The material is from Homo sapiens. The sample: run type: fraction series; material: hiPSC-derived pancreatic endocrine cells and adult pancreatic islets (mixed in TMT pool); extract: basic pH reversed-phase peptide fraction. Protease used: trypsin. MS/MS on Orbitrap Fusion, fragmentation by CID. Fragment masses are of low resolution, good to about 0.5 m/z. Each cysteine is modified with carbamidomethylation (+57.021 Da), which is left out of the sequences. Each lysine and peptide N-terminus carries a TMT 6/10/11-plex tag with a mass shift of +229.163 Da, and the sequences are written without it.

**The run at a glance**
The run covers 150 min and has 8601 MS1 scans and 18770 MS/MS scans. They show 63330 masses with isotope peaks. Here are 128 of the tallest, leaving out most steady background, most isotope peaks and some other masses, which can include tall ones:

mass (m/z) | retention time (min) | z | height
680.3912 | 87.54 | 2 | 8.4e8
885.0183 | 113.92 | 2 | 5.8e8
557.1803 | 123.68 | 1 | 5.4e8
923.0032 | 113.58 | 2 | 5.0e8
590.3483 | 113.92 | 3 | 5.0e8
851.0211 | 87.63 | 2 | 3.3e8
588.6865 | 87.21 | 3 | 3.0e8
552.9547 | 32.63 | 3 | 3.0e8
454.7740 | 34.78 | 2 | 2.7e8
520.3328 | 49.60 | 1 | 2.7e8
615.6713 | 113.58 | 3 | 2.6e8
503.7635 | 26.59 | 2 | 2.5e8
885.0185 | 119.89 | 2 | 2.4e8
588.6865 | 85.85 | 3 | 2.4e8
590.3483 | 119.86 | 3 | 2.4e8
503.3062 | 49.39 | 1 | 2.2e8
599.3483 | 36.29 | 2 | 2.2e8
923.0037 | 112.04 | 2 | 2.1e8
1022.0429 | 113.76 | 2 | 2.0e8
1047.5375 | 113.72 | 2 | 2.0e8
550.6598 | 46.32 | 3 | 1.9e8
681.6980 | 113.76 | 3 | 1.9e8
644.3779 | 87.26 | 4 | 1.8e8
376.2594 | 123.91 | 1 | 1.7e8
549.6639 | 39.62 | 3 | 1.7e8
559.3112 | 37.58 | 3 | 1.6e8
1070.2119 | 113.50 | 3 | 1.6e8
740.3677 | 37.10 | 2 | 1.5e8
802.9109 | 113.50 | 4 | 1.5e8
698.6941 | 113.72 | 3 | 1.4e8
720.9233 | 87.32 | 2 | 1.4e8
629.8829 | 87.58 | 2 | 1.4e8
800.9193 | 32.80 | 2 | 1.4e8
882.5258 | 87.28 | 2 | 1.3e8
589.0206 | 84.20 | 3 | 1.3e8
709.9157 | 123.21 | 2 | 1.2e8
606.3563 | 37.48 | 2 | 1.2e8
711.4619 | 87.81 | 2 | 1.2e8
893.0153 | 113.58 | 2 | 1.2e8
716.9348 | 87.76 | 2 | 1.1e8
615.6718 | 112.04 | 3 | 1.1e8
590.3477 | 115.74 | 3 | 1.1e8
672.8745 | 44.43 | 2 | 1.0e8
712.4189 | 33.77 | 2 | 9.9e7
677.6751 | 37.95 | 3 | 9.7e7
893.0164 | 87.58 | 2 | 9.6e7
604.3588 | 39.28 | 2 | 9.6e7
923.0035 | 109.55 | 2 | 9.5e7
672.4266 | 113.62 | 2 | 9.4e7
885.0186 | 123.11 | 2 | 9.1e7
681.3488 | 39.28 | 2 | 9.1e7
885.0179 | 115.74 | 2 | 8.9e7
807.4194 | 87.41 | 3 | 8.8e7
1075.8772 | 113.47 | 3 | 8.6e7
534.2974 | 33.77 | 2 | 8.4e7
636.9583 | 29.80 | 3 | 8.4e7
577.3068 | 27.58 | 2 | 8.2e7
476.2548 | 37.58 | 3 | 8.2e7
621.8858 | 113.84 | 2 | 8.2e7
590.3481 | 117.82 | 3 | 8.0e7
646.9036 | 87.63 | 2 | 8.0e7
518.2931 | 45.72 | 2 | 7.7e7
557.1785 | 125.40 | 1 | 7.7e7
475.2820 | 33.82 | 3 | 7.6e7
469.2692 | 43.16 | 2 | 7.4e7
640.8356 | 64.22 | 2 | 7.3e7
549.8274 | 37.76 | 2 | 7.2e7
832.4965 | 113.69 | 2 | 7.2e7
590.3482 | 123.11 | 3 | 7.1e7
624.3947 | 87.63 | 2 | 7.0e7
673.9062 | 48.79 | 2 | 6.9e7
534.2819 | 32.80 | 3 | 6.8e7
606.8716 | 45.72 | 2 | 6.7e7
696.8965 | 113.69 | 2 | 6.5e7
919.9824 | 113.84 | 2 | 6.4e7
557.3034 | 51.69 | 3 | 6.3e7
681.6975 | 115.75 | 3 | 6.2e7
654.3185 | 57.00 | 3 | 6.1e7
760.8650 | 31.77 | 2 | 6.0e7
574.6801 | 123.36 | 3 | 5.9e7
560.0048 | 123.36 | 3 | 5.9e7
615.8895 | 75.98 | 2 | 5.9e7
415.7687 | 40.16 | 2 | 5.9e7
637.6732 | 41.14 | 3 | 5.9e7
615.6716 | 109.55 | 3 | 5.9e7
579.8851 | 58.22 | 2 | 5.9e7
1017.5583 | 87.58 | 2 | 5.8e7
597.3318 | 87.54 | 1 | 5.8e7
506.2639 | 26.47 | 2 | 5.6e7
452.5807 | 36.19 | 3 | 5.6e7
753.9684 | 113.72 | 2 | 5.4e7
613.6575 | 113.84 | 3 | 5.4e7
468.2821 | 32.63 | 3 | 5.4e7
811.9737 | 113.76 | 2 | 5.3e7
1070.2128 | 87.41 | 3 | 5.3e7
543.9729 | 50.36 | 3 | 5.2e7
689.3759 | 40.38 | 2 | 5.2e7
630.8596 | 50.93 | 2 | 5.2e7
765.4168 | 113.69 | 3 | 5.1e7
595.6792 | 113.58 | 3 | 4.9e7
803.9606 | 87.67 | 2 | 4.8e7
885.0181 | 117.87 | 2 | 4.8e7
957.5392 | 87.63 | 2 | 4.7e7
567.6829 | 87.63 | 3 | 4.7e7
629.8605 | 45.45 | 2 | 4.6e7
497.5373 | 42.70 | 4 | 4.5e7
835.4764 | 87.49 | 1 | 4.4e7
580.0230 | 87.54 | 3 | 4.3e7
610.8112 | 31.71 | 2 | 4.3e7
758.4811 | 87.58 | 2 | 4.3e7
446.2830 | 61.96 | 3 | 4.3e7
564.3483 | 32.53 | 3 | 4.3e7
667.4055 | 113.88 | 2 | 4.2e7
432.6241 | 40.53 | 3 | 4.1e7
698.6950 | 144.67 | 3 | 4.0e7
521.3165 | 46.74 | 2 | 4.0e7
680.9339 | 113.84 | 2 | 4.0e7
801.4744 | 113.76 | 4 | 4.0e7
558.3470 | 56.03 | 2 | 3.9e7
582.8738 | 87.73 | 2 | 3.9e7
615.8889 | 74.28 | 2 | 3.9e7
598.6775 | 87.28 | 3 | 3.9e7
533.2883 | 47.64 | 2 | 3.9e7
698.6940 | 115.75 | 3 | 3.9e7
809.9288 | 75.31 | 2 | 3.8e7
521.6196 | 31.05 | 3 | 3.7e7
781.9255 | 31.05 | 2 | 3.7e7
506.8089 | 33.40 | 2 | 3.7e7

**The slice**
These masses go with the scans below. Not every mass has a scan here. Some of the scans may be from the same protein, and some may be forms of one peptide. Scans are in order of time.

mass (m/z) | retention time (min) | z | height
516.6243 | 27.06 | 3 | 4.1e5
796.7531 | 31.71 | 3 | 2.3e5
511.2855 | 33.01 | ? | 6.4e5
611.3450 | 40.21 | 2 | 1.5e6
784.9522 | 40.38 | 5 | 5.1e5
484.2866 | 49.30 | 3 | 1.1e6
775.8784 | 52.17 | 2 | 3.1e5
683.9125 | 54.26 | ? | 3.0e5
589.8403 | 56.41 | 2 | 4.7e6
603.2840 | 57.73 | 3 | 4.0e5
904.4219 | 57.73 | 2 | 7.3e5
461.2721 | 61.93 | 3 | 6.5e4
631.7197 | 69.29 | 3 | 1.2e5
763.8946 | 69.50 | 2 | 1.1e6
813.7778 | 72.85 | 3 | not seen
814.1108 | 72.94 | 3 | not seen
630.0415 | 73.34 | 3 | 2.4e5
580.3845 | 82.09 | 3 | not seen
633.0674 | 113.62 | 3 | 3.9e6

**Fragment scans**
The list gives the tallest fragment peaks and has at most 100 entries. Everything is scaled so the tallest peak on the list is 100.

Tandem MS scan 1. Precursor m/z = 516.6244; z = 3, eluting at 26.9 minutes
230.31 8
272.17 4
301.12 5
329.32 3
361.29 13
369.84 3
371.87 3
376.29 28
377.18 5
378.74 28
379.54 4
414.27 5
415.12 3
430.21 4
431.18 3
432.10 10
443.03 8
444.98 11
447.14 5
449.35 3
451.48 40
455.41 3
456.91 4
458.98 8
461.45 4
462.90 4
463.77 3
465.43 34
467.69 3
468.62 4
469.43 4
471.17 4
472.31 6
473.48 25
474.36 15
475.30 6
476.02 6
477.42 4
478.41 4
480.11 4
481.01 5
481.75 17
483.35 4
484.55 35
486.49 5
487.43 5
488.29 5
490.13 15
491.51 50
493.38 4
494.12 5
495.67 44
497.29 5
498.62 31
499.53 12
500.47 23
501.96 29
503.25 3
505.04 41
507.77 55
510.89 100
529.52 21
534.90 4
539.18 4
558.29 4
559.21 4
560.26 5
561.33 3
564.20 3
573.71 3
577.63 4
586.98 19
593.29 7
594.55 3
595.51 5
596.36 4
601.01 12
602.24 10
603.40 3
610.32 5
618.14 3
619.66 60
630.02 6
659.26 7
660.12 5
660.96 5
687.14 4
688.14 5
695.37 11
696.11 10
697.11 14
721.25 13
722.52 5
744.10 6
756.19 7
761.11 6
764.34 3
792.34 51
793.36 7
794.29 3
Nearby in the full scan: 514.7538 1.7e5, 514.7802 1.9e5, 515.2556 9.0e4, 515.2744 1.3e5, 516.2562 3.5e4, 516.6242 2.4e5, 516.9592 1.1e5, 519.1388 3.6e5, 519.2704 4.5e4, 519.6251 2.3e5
Peaks accounted for: {"376.29": "y1 +K", "491.51": "y2 +D", "619.66": "y3 +Q", "378.74": "y4++ +H", "329.32": "b1 +V", "430.21": "b2 +T", "593.29": "b3 +Y", "721.25": "b4 +Q", "361.29": "b4++", "792.34": "b5 +A", "465.43": "b6++ +H", "529.52": "b7++ +Q", "586.98": "b8++ +D", "510.89": "p-H2O+++", "377.18": "y1 isotope", "793.36": "b5 isotope"}
Possible sequences: {"VTYQAHQDK": 0.99}

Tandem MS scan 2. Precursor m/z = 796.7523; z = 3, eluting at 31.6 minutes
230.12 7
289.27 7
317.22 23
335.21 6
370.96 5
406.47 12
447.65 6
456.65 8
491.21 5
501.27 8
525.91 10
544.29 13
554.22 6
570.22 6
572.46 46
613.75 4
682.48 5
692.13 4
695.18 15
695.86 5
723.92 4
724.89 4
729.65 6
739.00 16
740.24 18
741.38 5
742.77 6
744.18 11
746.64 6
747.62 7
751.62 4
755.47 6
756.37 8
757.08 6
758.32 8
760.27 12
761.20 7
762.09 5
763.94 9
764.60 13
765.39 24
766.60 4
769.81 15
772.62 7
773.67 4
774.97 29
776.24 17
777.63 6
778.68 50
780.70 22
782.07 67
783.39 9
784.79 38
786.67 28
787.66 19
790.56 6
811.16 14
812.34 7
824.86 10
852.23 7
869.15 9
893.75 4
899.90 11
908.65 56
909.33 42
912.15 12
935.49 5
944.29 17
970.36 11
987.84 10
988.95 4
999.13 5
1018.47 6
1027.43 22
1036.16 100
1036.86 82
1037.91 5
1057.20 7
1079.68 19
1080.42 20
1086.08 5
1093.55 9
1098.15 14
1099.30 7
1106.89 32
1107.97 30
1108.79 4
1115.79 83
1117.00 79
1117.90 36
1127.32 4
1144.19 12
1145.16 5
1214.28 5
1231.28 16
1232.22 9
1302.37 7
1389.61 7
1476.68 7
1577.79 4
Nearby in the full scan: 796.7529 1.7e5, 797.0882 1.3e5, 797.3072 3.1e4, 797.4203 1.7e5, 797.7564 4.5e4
Peaks accounted for: {"782.07": "y4", "970.36": "y6 +TS", "1389.61": "y11", "1476.68": "y12 +S", "739.00": "y12++", "1577.79": "y13 +T", "824.86": "y14++ +A", "908.65": "y16++ +PA", "944.29": "y17++ +A", "987.84": "y18++ +S", "1036.16": "y19++ +P", "317.22": "b1 +S", "501.27": "b3 +PS", "572.46": "b4 +A", "740.24": "b6 +PA", "811.16": "b7 +A", "456.65": "b8++ +T", "760.27": "b15++", "765.39": "y4-NH3", "899.90": "y16-H2O++", "1027.43": "y19-H2O++", "554.22": "b4-H2O", "289.27": "a1", "783.39": "a7", "695.18": "y3 or y11++", "741.38": "b6 isotope", "812.34": "b7 isotope"}
Possible sequences: {"SPSAPAATSSASSSTSSYKR": 0.99}

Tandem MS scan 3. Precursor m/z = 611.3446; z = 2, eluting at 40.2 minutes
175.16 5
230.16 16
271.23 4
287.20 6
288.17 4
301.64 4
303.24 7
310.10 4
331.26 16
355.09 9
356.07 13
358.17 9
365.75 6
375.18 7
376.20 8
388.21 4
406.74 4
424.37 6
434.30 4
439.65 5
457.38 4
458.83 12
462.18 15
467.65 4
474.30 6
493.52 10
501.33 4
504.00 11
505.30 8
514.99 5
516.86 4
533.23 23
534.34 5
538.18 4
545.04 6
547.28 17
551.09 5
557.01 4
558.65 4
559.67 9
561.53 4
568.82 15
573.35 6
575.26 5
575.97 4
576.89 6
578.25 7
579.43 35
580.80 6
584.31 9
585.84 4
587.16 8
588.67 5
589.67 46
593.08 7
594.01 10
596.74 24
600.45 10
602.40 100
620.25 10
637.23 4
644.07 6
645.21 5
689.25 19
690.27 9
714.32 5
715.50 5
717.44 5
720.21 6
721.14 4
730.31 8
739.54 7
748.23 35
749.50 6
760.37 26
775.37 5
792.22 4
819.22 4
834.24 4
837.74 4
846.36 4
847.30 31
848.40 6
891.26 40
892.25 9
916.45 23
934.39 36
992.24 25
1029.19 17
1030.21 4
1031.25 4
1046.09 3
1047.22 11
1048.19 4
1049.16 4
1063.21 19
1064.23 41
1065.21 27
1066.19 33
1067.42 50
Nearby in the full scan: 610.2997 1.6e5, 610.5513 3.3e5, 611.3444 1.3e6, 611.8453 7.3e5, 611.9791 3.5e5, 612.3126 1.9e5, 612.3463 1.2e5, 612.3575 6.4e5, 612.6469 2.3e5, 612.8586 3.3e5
Peaks accounted for: {"175.16": "y1 +R", "375.18": "y3 +SI", "474.30": "y4 +V", "689.25": "y6 +SQ", "760.37": "y7 +A", "891.26": "y8 +M", "331.26": "b1 +T", "462.18": "b2 +M", "533.23": "b3 +A", "620.25": "b4 +S", "748.23": "b5 +Q", "847.30": "b6 +V", "934.39": "b7 +S", "358.17": "y3-NH3", "584.31": "y5-H2O", "730.31": "b5-H2O", "916.45": "b7-H2O", "303.24": "a1", "434.30": "a2", "505.30": "a3", "534.34": "b3 isotope", "690.27": "y6 isotope", "848.40": "b6 isotope", "892.25": "y8 isotope"}
Possible sequences: {"TMASQVSIR": 0.99}

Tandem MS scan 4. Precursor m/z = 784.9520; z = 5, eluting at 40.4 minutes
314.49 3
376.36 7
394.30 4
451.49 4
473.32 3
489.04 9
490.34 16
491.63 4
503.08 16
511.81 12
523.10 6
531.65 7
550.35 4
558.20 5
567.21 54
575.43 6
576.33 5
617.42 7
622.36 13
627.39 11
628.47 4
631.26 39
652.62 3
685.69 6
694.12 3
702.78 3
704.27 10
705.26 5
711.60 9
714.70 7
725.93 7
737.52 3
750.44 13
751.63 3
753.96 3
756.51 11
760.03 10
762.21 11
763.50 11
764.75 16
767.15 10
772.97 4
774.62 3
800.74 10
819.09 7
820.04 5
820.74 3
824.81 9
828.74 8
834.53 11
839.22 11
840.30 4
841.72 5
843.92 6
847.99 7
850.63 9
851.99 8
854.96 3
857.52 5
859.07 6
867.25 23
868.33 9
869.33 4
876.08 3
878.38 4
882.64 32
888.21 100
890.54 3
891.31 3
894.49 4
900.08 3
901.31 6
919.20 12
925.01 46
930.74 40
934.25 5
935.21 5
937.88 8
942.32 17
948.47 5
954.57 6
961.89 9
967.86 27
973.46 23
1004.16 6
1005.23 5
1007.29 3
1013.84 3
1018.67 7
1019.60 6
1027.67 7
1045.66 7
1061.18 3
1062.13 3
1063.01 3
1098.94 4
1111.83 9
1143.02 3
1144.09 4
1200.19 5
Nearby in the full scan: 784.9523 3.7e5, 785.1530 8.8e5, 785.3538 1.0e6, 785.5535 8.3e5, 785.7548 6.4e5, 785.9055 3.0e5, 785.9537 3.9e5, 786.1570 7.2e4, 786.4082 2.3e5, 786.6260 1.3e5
Peaks accounted for: {"376.36": "y1 +K", "490.34": "y2 +N", "627.39": "y3 +H", "711.60": "y9++", "1111.83": "y18++", "888.21": "y21+++ +PWR", "973.46": "y23+++ +QQ", "550.35": "b2 +CC", "704.27": "b4 +PG", "867.25": "b5 +Y", "503.08": "b6++ +H", "850.63": "b11++", "800.74": "b19+++", "567.21": "b7++ or y7++", "631.26": "y8++ or b8++", "930.74": "y22+++ or b22+++", "628.47": "y3 isotope", "705.26": "b4 isotope", "868.33": "b5 isotope"}
Possible sequences: {"CCPGYHQQPWRPGTVSSGNTCEACNCHNK": 0.99}

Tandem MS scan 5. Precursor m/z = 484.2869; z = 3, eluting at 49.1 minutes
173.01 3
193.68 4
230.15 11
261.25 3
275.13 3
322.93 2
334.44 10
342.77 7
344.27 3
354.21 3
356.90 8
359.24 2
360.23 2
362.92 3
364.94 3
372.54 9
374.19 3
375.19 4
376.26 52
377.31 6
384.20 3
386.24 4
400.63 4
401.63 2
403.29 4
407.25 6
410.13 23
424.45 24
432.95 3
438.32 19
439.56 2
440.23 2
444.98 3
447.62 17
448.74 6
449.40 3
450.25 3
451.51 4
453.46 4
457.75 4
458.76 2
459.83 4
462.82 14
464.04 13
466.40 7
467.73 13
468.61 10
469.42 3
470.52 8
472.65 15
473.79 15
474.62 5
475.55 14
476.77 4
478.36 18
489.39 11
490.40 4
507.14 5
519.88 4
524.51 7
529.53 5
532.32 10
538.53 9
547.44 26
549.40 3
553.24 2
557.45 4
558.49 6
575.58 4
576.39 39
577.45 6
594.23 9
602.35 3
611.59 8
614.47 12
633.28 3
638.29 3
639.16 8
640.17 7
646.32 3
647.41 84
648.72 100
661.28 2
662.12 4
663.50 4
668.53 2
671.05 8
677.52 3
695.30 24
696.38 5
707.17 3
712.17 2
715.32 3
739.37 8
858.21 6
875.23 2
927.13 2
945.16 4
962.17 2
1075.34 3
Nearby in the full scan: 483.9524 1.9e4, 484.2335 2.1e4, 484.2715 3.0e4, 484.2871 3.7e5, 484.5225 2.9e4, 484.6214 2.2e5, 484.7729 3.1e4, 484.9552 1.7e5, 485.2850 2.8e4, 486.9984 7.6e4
Peaks accounted for: {"376.26": "y1 +K", "489.39": "y2 +I", "576.39": "y3 +S", "739.37": "y4 +Y", "386.24": "b1 +R", "549.40": "b2 +Y", "438.32": "b4++ +YY", "538.53": "b6++ +SI", "532.32": "b2-NH3", "695.30": "b3-NH3", "478.36": "p-H2O+++", "377.31": "y1 isotope", "490.40": "y2 isotope", "577.45": "y3 isotope", "696.38": "b3-NH3 isotope"}
Possible sequences: {"RYYYSIK": 0.99}

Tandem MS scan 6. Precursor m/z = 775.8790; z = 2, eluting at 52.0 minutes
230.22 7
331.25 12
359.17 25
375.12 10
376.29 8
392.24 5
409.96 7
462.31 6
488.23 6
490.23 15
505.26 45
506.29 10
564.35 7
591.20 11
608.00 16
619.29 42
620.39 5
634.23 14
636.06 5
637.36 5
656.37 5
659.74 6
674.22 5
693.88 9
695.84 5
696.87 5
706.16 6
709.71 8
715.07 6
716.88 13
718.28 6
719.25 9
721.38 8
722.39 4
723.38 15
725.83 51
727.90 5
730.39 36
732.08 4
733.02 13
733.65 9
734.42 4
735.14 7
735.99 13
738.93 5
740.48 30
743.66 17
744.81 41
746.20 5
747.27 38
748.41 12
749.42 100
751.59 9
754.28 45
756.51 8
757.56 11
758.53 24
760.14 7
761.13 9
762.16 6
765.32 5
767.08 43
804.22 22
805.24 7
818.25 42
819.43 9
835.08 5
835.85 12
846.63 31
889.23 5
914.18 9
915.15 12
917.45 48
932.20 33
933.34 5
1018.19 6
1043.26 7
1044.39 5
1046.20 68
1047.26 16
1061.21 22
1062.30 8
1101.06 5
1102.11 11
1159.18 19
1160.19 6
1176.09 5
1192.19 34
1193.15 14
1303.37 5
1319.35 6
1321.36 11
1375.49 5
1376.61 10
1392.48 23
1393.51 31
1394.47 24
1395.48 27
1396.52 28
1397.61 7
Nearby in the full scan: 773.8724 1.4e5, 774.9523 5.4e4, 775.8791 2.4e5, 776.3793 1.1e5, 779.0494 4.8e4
Peaks accounted for: {"505.26": "y4", "634.23": "y5 +E", "733.02": "y6 +V", "804.22": "y7 +A", "932.20": "y8 +Q", "1061.21": "y9 +E", "1192.19": "y10 +M", "359.17": "b1 +E", "490.23": "b2 +M", "619.29": "b3 +E", "747.27": "b4 +Q", "818.25": "b5 +A", "917.45": "b6 +V", "1046.20": "b7 +E", "1319.35": "b9 +LC", "1376.61": "b10 +G", "488.23": "y4-NH3", "1043.26": "y9-H2O", "331.25": "a1", "462.31": "a2", "591.20": "a3", "719.25": "a4", "767.08": "p-H2O++", "506.29": "y4 isotope", "620.39": "b3 isotope", "748.41": "b4 isotope", "805.24": "y7 isotope", "819.43": "b5 isotope", "933.34": "y8 isotope", "1047.26": "b7 isotope", "1062.30": "y9 isotope", "1193.15": "y10 isotope"}
Possible sequences: {"EMEQAVELCGR": 0.99}

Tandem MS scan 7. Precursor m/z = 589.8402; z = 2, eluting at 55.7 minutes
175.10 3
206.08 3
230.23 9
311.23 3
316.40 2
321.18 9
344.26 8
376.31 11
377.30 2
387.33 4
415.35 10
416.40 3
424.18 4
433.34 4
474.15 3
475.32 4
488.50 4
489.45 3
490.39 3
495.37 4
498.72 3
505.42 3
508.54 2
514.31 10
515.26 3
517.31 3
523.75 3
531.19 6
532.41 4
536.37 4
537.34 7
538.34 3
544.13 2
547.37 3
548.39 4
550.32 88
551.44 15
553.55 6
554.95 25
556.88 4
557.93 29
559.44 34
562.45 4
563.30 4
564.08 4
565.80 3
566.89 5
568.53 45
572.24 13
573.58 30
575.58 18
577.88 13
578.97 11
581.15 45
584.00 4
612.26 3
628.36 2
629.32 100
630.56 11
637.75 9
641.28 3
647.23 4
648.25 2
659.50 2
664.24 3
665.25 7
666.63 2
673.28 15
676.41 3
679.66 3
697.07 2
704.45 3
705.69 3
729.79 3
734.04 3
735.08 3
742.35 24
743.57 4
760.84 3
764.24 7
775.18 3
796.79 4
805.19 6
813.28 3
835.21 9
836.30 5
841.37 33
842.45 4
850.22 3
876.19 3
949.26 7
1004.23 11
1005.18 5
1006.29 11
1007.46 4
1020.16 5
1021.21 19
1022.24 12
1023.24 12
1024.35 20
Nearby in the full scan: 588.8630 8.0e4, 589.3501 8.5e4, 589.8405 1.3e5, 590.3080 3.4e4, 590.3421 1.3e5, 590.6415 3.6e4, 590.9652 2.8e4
Peaks accounted for: {"175.10": "y1 +R", "550.32": "y4 +LVY", "665.25": "y5 +D", "344.26": "b1 +N", "415.35": "b2 +A", "514.31": "b3 +V", "629.32": "b4 +D", "742.35": "b5 +L", "841.37": "b6 +V", "321.18": "y2-NH3", "612.26": "b4-NH3", "581.15": "p-H2O++", "416.40": "b2 isotope", "515.26": "b3 isotope", "551.44": "y4 isotope", "842.45": "b6 isotope"}
Possible sequences: {"NAVDLVYR": 0.99}

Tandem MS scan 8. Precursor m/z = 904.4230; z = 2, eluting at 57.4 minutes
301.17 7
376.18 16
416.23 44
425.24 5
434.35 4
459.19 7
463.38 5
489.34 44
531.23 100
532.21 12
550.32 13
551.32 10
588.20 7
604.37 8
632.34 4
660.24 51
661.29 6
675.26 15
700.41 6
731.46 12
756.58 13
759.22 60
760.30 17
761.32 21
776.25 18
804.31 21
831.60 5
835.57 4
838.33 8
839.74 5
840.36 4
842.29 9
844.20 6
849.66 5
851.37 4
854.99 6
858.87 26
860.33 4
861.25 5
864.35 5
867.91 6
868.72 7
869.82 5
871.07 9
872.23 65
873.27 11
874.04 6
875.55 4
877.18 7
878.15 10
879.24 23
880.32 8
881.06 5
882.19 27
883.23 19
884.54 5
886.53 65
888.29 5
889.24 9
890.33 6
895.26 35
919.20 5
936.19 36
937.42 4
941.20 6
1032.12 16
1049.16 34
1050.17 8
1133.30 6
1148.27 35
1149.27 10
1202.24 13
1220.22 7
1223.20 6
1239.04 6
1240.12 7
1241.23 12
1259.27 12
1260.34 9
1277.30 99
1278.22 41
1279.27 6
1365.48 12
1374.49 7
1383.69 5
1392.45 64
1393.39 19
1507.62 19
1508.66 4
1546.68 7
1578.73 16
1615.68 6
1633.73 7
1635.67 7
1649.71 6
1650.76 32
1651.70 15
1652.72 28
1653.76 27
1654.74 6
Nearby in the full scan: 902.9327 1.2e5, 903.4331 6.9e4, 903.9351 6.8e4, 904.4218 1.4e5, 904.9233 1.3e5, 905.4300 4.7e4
Peaks accounted for: {"425.24": "y3 +YSR", "588.20": "y4 +Y", "675.26": "y5 +S", "776.25": "y6 +T", "936.19": "y7 +C", "1049.16": "y8 +I", "1148.27": "y9 +V", "1277.30": "y10 +E", "1392.45": "y11 +D", "1507.62": "y12 +D", "301.17": "b1 +A", "416.23": "b2 +D", "531.23": "b3 +D", "660.24": "b4 +E", "759.22": "b5 +V", "872.23": "b6 +I", "1133.30": "b8 +CT", "1220.22": "b9 +S", "1546.68": "b11 +YY", "1633.73": "b12 +S", "919.20": "y7-NH3", "1374.49": "y11-H2O", "1365.48": "b10-H2O", "1615.68": "b12-H2O", "1032.12": "b7 or y8-NH3", "895.26": "p-H2O++", "532.21": "b3 isotope", "661.29": "b4 isotope", "760.30": "b5 isotope", "873.27": "b6 isotope", "1050.17": "y8 isotope", "1149.27": "y9 isotope", "1278.22": "y10 isotope", "1393.39": "y11 isotope", "1508.66": "y12 isotope"}
Possible sequences: {"ADDEVICTSYYSR": 0.99}

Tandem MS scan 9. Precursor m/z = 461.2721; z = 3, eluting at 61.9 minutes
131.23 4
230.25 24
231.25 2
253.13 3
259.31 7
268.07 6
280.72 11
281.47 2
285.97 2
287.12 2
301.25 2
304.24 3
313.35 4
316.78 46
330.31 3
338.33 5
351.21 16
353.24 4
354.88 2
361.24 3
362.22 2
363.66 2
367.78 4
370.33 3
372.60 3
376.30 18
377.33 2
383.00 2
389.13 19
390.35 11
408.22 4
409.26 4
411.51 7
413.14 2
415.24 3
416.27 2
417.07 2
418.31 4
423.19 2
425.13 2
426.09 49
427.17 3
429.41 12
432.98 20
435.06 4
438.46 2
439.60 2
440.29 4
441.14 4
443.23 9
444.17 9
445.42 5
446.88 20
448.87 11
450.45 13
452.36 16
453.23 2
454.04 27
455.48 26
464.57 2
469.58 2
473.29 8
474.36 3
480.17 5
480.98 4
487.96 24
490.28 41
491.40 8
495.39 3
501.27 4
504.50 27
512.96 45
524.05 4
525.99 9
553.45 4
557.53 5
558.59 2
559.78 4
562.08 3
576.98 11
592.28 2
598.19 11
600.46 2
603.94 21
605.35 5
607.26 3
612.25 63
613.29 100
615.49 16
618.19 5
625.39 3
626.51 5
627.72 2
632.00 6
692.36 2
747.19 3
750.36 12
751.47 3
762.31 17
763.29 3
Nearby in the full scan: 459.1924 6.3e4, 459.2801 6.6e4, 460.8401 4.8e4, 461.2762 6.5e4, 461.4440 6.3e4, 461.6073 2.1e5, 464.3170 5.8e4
Peaks accounted for: {"376.30": "y1 +K", "490.28": "y2 +N", "750.36": "y4 +FI", "361.24": "b1 +M", "316.78": "b3++ +RD", "446.88": "b5++ +FI", "455.48": "p-H2O+++", "377.33": "y1 isotope", "491.40": "y2 isotope", "751.47": "y4 isotope"}
Possible sequences: {"MRDFINK": 0.95}

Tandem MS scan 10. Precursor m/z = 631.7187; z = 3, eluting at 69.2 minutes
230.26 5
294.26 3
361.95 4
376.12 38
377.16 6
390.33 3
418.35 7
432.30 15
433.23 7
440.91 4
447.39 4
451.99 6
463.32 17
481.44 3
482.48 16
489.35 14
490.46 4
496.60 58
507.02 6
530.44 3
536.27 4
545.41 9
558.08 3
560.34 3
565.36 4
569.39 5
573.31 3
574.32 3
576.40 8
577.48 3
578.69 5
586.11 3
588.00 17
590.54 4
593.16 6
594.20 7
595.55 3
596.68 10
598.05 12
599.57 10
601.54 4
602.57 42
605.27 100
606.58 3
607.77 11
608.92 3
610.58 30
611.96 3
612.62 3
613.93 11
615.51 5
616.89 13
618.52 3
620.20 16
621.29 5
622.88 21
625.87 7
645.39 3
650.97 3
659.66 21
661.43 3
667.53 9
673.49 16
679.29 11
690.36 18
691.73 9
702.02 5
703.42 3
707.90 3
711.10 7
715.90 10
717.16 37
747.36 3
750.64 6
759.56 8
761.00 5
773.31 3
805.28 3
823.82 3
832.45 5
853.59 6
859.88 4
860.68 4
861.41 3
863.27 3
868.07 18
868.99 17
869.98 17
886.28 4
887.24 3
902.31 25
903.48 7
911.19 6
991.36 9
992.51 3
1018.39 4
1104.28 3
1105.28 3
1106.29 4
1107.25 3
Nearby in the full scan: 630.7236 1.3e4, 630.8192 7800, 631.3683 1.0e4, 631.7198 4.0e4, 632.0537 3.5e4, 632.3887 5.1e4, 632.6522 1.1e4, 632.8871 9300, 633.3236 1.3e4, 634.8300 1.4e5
Peaks accounted for: {"376.12": "y1 +K", "463.32": "y2 +S", "576.40": "y3 +L", "690.36": "y4 +N", "805.28": "y5 +D", "902.31": "y6 +P", "432.30": "b3++ +KYL", "991.36": "b4 +Q", "496.60": "b4++", "602.57": "b6++ +PD", "659.66": "b7++ +N", "715.90": "b8++ +L", "377.16": "y1 isotope", "577.48": "y3 isotope", "903.48": "y6 isotope", "992.51": "b4 isotope"}
Possible sequences: {"KYLQPDNLSK": 0.99}

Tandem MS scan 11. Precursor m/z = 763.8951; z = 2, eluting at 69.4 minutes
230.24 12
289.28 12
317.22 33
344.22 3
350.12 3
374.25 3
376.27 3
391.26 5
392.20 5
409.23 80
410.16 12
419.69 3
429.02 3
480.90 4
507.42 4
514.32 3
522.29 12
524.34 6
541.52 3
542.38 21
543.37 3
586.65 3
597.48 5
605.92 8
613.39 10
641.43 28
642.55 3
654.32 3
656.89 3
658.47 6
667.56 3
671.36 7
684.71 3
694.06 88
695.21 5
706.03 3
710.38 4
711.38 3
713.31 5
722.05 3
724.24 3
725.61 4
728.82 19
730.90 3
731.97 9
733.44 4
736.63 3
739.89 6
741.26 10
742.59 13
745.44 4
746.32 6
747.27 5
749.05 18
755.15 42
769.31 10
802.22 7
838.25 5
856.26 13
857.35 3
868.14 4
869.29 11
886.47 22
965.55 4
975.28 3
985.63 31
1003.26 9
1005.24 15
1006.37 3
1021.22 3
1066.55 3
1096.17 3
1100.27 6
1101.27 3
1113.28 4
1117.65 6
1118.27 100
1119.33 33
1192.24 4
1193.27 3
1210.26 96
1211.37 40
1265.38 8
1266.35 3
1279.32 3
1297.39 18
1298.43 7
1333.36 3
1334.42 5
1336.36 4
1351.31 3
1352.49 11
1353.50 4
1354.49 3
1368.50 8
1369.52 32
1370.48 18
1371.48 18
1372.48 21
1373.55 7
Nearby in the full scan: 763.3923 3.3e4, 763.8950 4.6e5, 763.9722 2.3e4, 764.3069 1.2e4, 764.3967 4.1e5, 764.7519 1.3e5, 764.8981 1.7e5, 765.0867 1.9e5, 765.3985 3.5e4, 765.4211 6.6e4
Peaks accounted for: {"409.23": "y3 +FSR", "671.36": "y5 +FD", "886.47": "y7 +QS", "985.63": "y8 +V", "605.92": "y10++ +PQ", "317.22": "b1 +S", "542.38": "b3 +PQ", "641.43": "b4 +V", "391.26": "y3-H2O", "654.32": "y5-NH3", "741.26": "y6-NH3", "289.28": "a1", "514.32": "a3", "613.39": "a4", "755.15": "p-H2O++", "410.16": "y3 isotope", "543.37": "b3 isotope", "642.55": "b4 isotope"}
Possible sequences: {"SPQVQSFDFSR": 0.99}

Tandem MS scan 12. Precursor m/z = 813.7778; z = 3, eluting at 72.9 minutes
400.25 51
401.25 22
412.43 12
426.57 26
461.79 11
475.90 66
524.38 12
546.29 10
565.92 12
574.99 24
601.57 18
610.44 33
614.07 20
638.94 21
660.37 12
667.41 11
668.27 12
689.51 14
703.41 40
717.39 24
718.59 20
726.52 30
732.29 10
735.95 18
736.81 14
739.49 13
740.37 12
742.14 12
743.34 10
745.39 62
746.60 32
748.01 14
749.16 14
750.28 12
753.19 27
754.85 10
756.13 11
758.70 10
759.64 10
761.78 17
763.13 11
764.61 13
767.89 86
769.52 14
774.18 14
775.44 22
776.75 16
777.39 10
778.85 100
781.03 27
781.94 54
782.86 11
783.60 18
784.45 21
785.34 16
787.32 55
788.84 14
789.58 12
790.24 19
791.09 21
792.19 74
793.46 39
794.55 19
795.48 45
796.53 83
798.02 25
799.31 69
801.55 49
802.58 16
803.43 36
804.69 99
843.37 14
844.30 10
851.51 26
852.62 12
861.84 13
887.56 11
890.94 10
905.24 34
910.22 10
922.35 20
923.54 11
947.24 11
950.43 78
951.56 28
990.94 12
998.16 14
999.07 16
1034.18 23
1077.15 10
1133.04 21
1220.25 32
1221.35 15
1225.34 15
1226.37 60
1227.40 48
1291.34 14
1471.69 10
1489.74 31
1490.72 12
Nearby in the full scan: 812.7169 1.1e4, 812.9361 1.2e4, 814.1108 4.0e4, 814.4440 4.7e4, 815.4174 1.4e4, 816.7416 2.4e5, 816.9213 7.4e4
Peaks accounted for: {"546.29": "y5", "660.37": "y6 +N", "717.39": "y7 +G", "905.24": "y9 +TS", "1220.25": "y12 +GEE", "1291.34": "y13 +A", "1489.74": "y15 +PT", "745.39": "y15++", "851.51": "b6", "950.43": "b7 +V", "475.90": "b7++", "574.99": "b9++ +PT", "638.94": "b11++ +AG", "703.41": "b12++ +E", "767.89": "b13++ +E", "861.84": "b15++ +TS", "990.94": "b18++ +GNS", "1133.04": "b21++ +GNL", "524.38": "b8++ or b3-H2O", "610.44": "b10++ or y12++", "852.62": "b6 isotope", "951.56": "b7 isotope", "1221.35": "y12 isotope", "1490.72": "y15 isotope"}
Possible sequences: {"VRGPIVVPTAGEETSGNSGNLR": 0.99}

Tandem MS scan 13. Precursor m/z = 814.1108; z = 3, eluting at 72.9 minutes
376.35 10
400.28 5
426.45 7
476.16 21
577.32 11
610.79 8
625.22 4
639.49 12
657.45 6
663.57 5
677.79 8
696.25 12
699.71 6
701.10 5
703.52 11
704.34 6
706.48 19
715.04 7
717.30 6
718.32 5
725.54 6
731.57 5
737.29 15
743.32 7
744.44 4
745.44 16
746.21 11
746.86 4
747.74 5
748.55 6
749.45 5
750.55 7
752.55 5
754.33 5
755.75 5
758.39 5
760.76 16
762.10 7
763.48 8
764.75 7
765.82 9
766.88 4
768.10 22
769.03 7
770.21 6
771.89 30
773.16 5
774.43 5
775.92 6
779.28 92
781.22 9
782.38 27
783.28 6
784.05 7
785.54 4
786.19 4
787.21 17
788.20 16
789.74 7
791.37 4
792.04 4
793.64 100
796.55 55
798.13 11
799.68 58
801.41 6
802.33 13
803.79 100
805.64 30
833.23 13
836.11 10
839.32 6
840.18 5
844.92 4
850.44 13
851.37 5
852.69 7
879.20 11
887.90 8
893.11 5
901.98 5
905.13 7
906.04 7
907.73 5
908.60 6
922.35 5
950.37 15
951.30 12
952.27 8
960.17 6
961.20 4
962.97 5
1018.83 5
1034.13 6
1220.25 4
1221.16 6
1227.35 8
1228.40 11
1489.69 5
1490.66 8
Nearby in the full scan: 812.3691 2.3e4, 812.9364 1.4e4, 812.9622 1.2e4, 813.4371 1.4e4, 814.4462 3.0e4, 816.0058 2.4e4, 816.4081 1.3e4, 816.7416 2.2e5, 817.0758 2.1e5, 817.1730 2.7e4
Peaks accounted for: no ion series assigned
Possible sequences: none found

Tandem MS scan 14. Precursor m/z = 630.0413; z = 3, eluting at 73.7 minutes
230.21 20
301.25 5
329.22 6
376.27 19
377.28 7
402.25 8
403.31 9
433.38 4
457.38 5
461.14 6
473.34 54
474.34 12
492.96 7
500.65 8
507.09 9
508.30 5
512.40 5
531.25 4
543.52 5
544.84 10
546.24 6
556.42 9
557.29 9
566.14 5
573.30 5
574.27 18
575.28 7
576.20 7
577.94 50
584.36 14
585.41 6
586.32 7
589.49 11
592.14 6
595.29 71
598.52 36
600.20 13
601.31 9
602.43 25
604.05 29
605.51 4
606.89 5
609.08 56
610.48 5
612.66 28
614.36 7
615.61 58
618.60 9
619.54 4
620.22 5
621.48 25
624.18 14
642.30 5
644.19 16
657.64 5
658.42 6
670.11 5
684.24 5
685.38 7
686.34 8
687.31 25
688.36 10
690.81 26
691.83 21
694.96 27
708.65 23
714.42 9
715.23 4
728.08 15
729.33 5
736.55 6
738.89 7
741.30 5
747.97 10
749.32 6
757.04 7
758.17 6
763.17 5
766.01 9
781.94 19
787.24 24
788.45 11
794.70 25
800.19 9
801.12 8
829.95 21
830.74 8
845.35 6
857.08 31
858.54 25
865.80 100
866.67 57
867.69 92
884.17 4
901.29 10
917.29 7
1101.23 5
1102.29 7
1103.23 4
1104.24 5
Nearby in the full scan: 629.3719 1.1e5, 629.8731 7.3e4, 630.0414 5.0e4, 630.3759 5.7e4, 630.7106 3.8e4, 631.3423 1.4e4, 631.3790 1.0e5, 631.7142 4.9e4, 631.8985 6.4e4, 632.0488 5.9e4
Peaks accounted for: {"376.27": "y1 +K", "473.34": "y2 +P", "602.43": "y3 +E", "544.84": "y7++", "714.42": "y10++ +LIL", "794.70": "y11++ +C", "301.25": "b1 +A", "461.14": "b2 +C", "574.27": "b3 +L", "687.31": "b4 +I", "644.19": "b9++", "708.65": "b10++ +E", "757.04": "b11++ +P", "584.36": "y3-H2O", "556.42": "b3-H2O", "747.97": "b11-H2O++", "546.24": "a3", "624.18": "p-H2O+++", "474.34": "y2 isotope", "575.28": "b3 isotope", "688.36": "b4 isotope"}
Possible sequences: {"ACLILTTQREPK": 0.99}

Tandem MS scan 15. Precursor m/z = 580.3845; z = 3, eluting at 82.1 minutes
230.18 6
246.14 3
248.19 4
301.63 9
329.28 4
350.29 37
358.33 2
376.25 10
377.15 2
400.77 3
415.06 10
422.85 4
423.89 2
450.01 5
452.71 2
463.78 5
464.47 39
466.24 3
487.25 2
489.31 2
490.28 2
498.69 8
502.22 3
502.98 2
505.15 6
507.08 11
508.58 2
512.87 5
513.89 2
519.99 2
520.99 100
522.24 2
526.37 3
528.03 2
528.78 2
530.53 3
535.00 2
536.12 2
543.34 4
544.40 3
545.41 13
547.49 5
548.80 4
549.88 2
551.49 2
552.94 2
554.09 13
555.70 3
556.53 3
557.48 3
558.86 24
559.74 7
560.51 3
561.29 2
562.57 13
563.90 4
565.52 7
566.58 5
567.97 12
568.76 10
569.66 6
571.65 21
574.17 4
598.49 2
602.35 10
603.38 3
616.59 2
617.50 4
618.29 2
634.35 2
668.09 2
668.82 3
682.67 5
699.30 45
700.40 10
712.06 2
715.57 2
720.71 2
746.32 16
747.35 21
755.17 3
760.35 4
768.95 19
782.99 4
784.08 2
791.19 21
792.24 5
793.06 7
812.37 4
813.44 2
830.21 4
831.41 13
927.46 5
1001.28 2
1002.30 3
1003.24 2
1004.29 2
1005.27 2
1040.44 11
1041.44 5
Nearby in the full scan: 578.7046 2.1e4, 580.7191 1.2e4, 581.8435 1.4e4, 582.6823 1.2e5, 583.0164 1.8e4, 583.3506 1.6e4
Peaks accounted for: {"376.25": "y1 +K", "505.15": "y2 +E", "602.35": "y3 +P", "301.63": "y3++", "699.30": "y4 +P", "350.29": "y4++", "812.37": "y5 +I", "415.06": "b4++", "927.46": "b5 +V", "464.47": "b5++", "1040.44": "b6 +I", "520.99": "b6++", "487.25": "y2-H2O", "567.97": "y9-H2O++", "377.15": "y1 isotope", "603.38": "y3 isotope", "700.40": "y4 isotope", "813.44": "y5 isotope", "1041.44": "b6 isotope"}
Possible sequences: {"KAGLVIPPEK": 0.99}

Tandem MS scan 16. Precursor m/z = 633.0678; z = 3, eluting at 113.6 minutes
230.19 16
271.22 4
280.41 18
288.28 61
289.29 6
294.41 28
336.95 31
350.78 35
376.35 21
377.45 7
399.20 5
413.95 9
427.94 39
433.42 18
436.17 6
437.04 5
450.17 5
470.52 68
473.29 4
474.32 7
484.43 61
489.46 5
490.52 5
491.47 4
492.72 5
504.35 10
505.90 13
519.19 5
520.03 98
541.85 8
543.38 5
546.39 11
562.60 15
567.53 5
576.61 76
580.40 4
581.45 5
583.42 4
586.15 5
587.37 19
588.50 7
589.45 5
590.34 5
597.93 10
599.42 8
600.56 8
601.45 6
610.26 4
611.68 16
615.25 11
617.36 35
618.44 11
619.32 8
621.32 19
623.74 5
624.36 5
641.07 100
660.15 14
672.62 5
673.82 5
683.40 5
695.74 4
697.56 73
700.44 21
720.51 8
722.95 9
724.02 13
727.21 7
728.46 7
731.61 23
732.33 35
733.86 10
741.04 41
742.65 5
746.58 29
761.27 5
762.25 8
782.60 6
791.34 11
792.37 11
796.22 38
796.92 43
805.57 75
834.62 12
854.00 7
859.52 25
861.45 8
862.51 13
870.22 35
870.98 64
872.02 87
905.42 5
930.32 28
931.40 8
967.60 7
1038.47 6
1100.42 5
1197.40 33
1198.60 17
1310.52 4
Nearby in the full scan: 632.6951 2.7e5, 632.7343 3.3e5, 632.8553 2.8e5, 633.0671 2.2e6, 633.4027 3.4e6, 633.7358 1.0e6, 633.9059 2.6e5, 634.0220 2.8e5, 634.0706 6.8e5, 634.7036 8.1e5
Peaks accounted for: {"288.28": "y2 +LR", "504.35": "y4 +SE", "617.36": "y5 +L", "746.58": "y6 +E", "859.52": "y7 +L", "930.32": "y8 +A", "587.37": "b1 +K", "294.41": "b1++", "700.44": "b2 +L", "350.78": "b2++", "427.94": "b4++ +PG", "967.60": "b5 +I", "484.43": "b5++", "520.03": "b6++ +A", "576.61": "b7++ +L", "641.07": "b8++ +E", "697.56": "b9++ +L", "741.04": "b10++ +S", "805.57": "b11++ +E", "862.51": "b12++ +L", "271.22": "y2-NH3", "672.62": "a2", "599.42": "y11++ or y5-H2O", "588.50": "b1 isotope", "618.44": "y5 isotope", "931.40": "y8 isotope"}
Possible sequences: {"KLPGIALELSELR": 0.99}

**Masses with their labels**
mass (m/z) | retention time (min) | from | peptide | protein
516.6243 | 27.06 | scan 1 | VTYQAHQDK | MTTP
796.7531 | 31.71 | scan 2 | SPSAPAATSSASSSTSSYKR | LRRC41
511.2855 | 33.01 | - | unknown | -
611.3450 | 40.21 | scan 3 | TMASQVSIR | MRPL45
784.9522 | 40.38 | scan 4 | CCPGYHQQPWRPGTVSSGNTCEACNCHNK | LAMA1
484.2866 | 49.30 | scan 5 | RYYYSIK | LAMA1 (or a close relative)
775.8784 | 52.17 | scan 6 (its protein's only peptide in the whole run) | EMEQAVELCGR | IKBKB (rests on one peptide)
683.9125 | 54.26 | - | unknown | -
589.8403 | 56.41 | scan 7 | NAVDLVYR | LAMA1
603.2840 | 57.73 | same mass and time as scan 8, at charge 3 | ADDEVICTSYYSR | LAMA1
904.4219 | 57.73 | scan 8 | ADDEVICTSYYSR | LAMA1
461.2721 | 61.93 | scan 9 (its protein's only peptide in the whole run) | MRDFINK | SCG3 (rests on one peptide)
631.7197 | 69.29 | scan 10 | KYLQPDNLSK | MTTP
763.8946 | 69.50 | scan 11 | SPQVQSFDFSR | LAMA1
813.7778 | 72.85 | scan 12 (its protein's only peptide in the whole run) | VRGPIVVPTAGEETSGNSGNLR | AGTPBP1 (rests on one peptide)
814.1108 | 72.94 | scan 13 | unknown | -
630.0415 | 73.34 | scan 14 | ACLILTTQREPK | MTOR
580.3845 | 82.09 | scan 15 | KAGLVIPPEK | MRPL45
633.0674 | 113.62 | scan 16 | KLPGIALELSELR | LAMA1

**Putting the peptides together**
- Scans 1 and 10: 2 peptides of Microsomal triglyceride transfer protein large subunit (MTTP, P55157). These scans cover residues 176-184 and 313-322 of its 894 residues.
- Scans 3 and 15: 2 peptides of Large ribosomal subunit protein mL45 (MRPL45, Q9BRJ2). These scans cover residues 62-71 and 115-123 of its 306 residues.
- Scans 4, 5, 7, 8, 11 and 16: 6 peptides of Laminin subunit alpha-1 (LAMA1, P25391). These scans cover residues 176-188, 256-262, 304-332, 1863-1870, 1961-1973 and 3048-3058 of its 3075 residues. 1 of the peptides could also come from a close relative.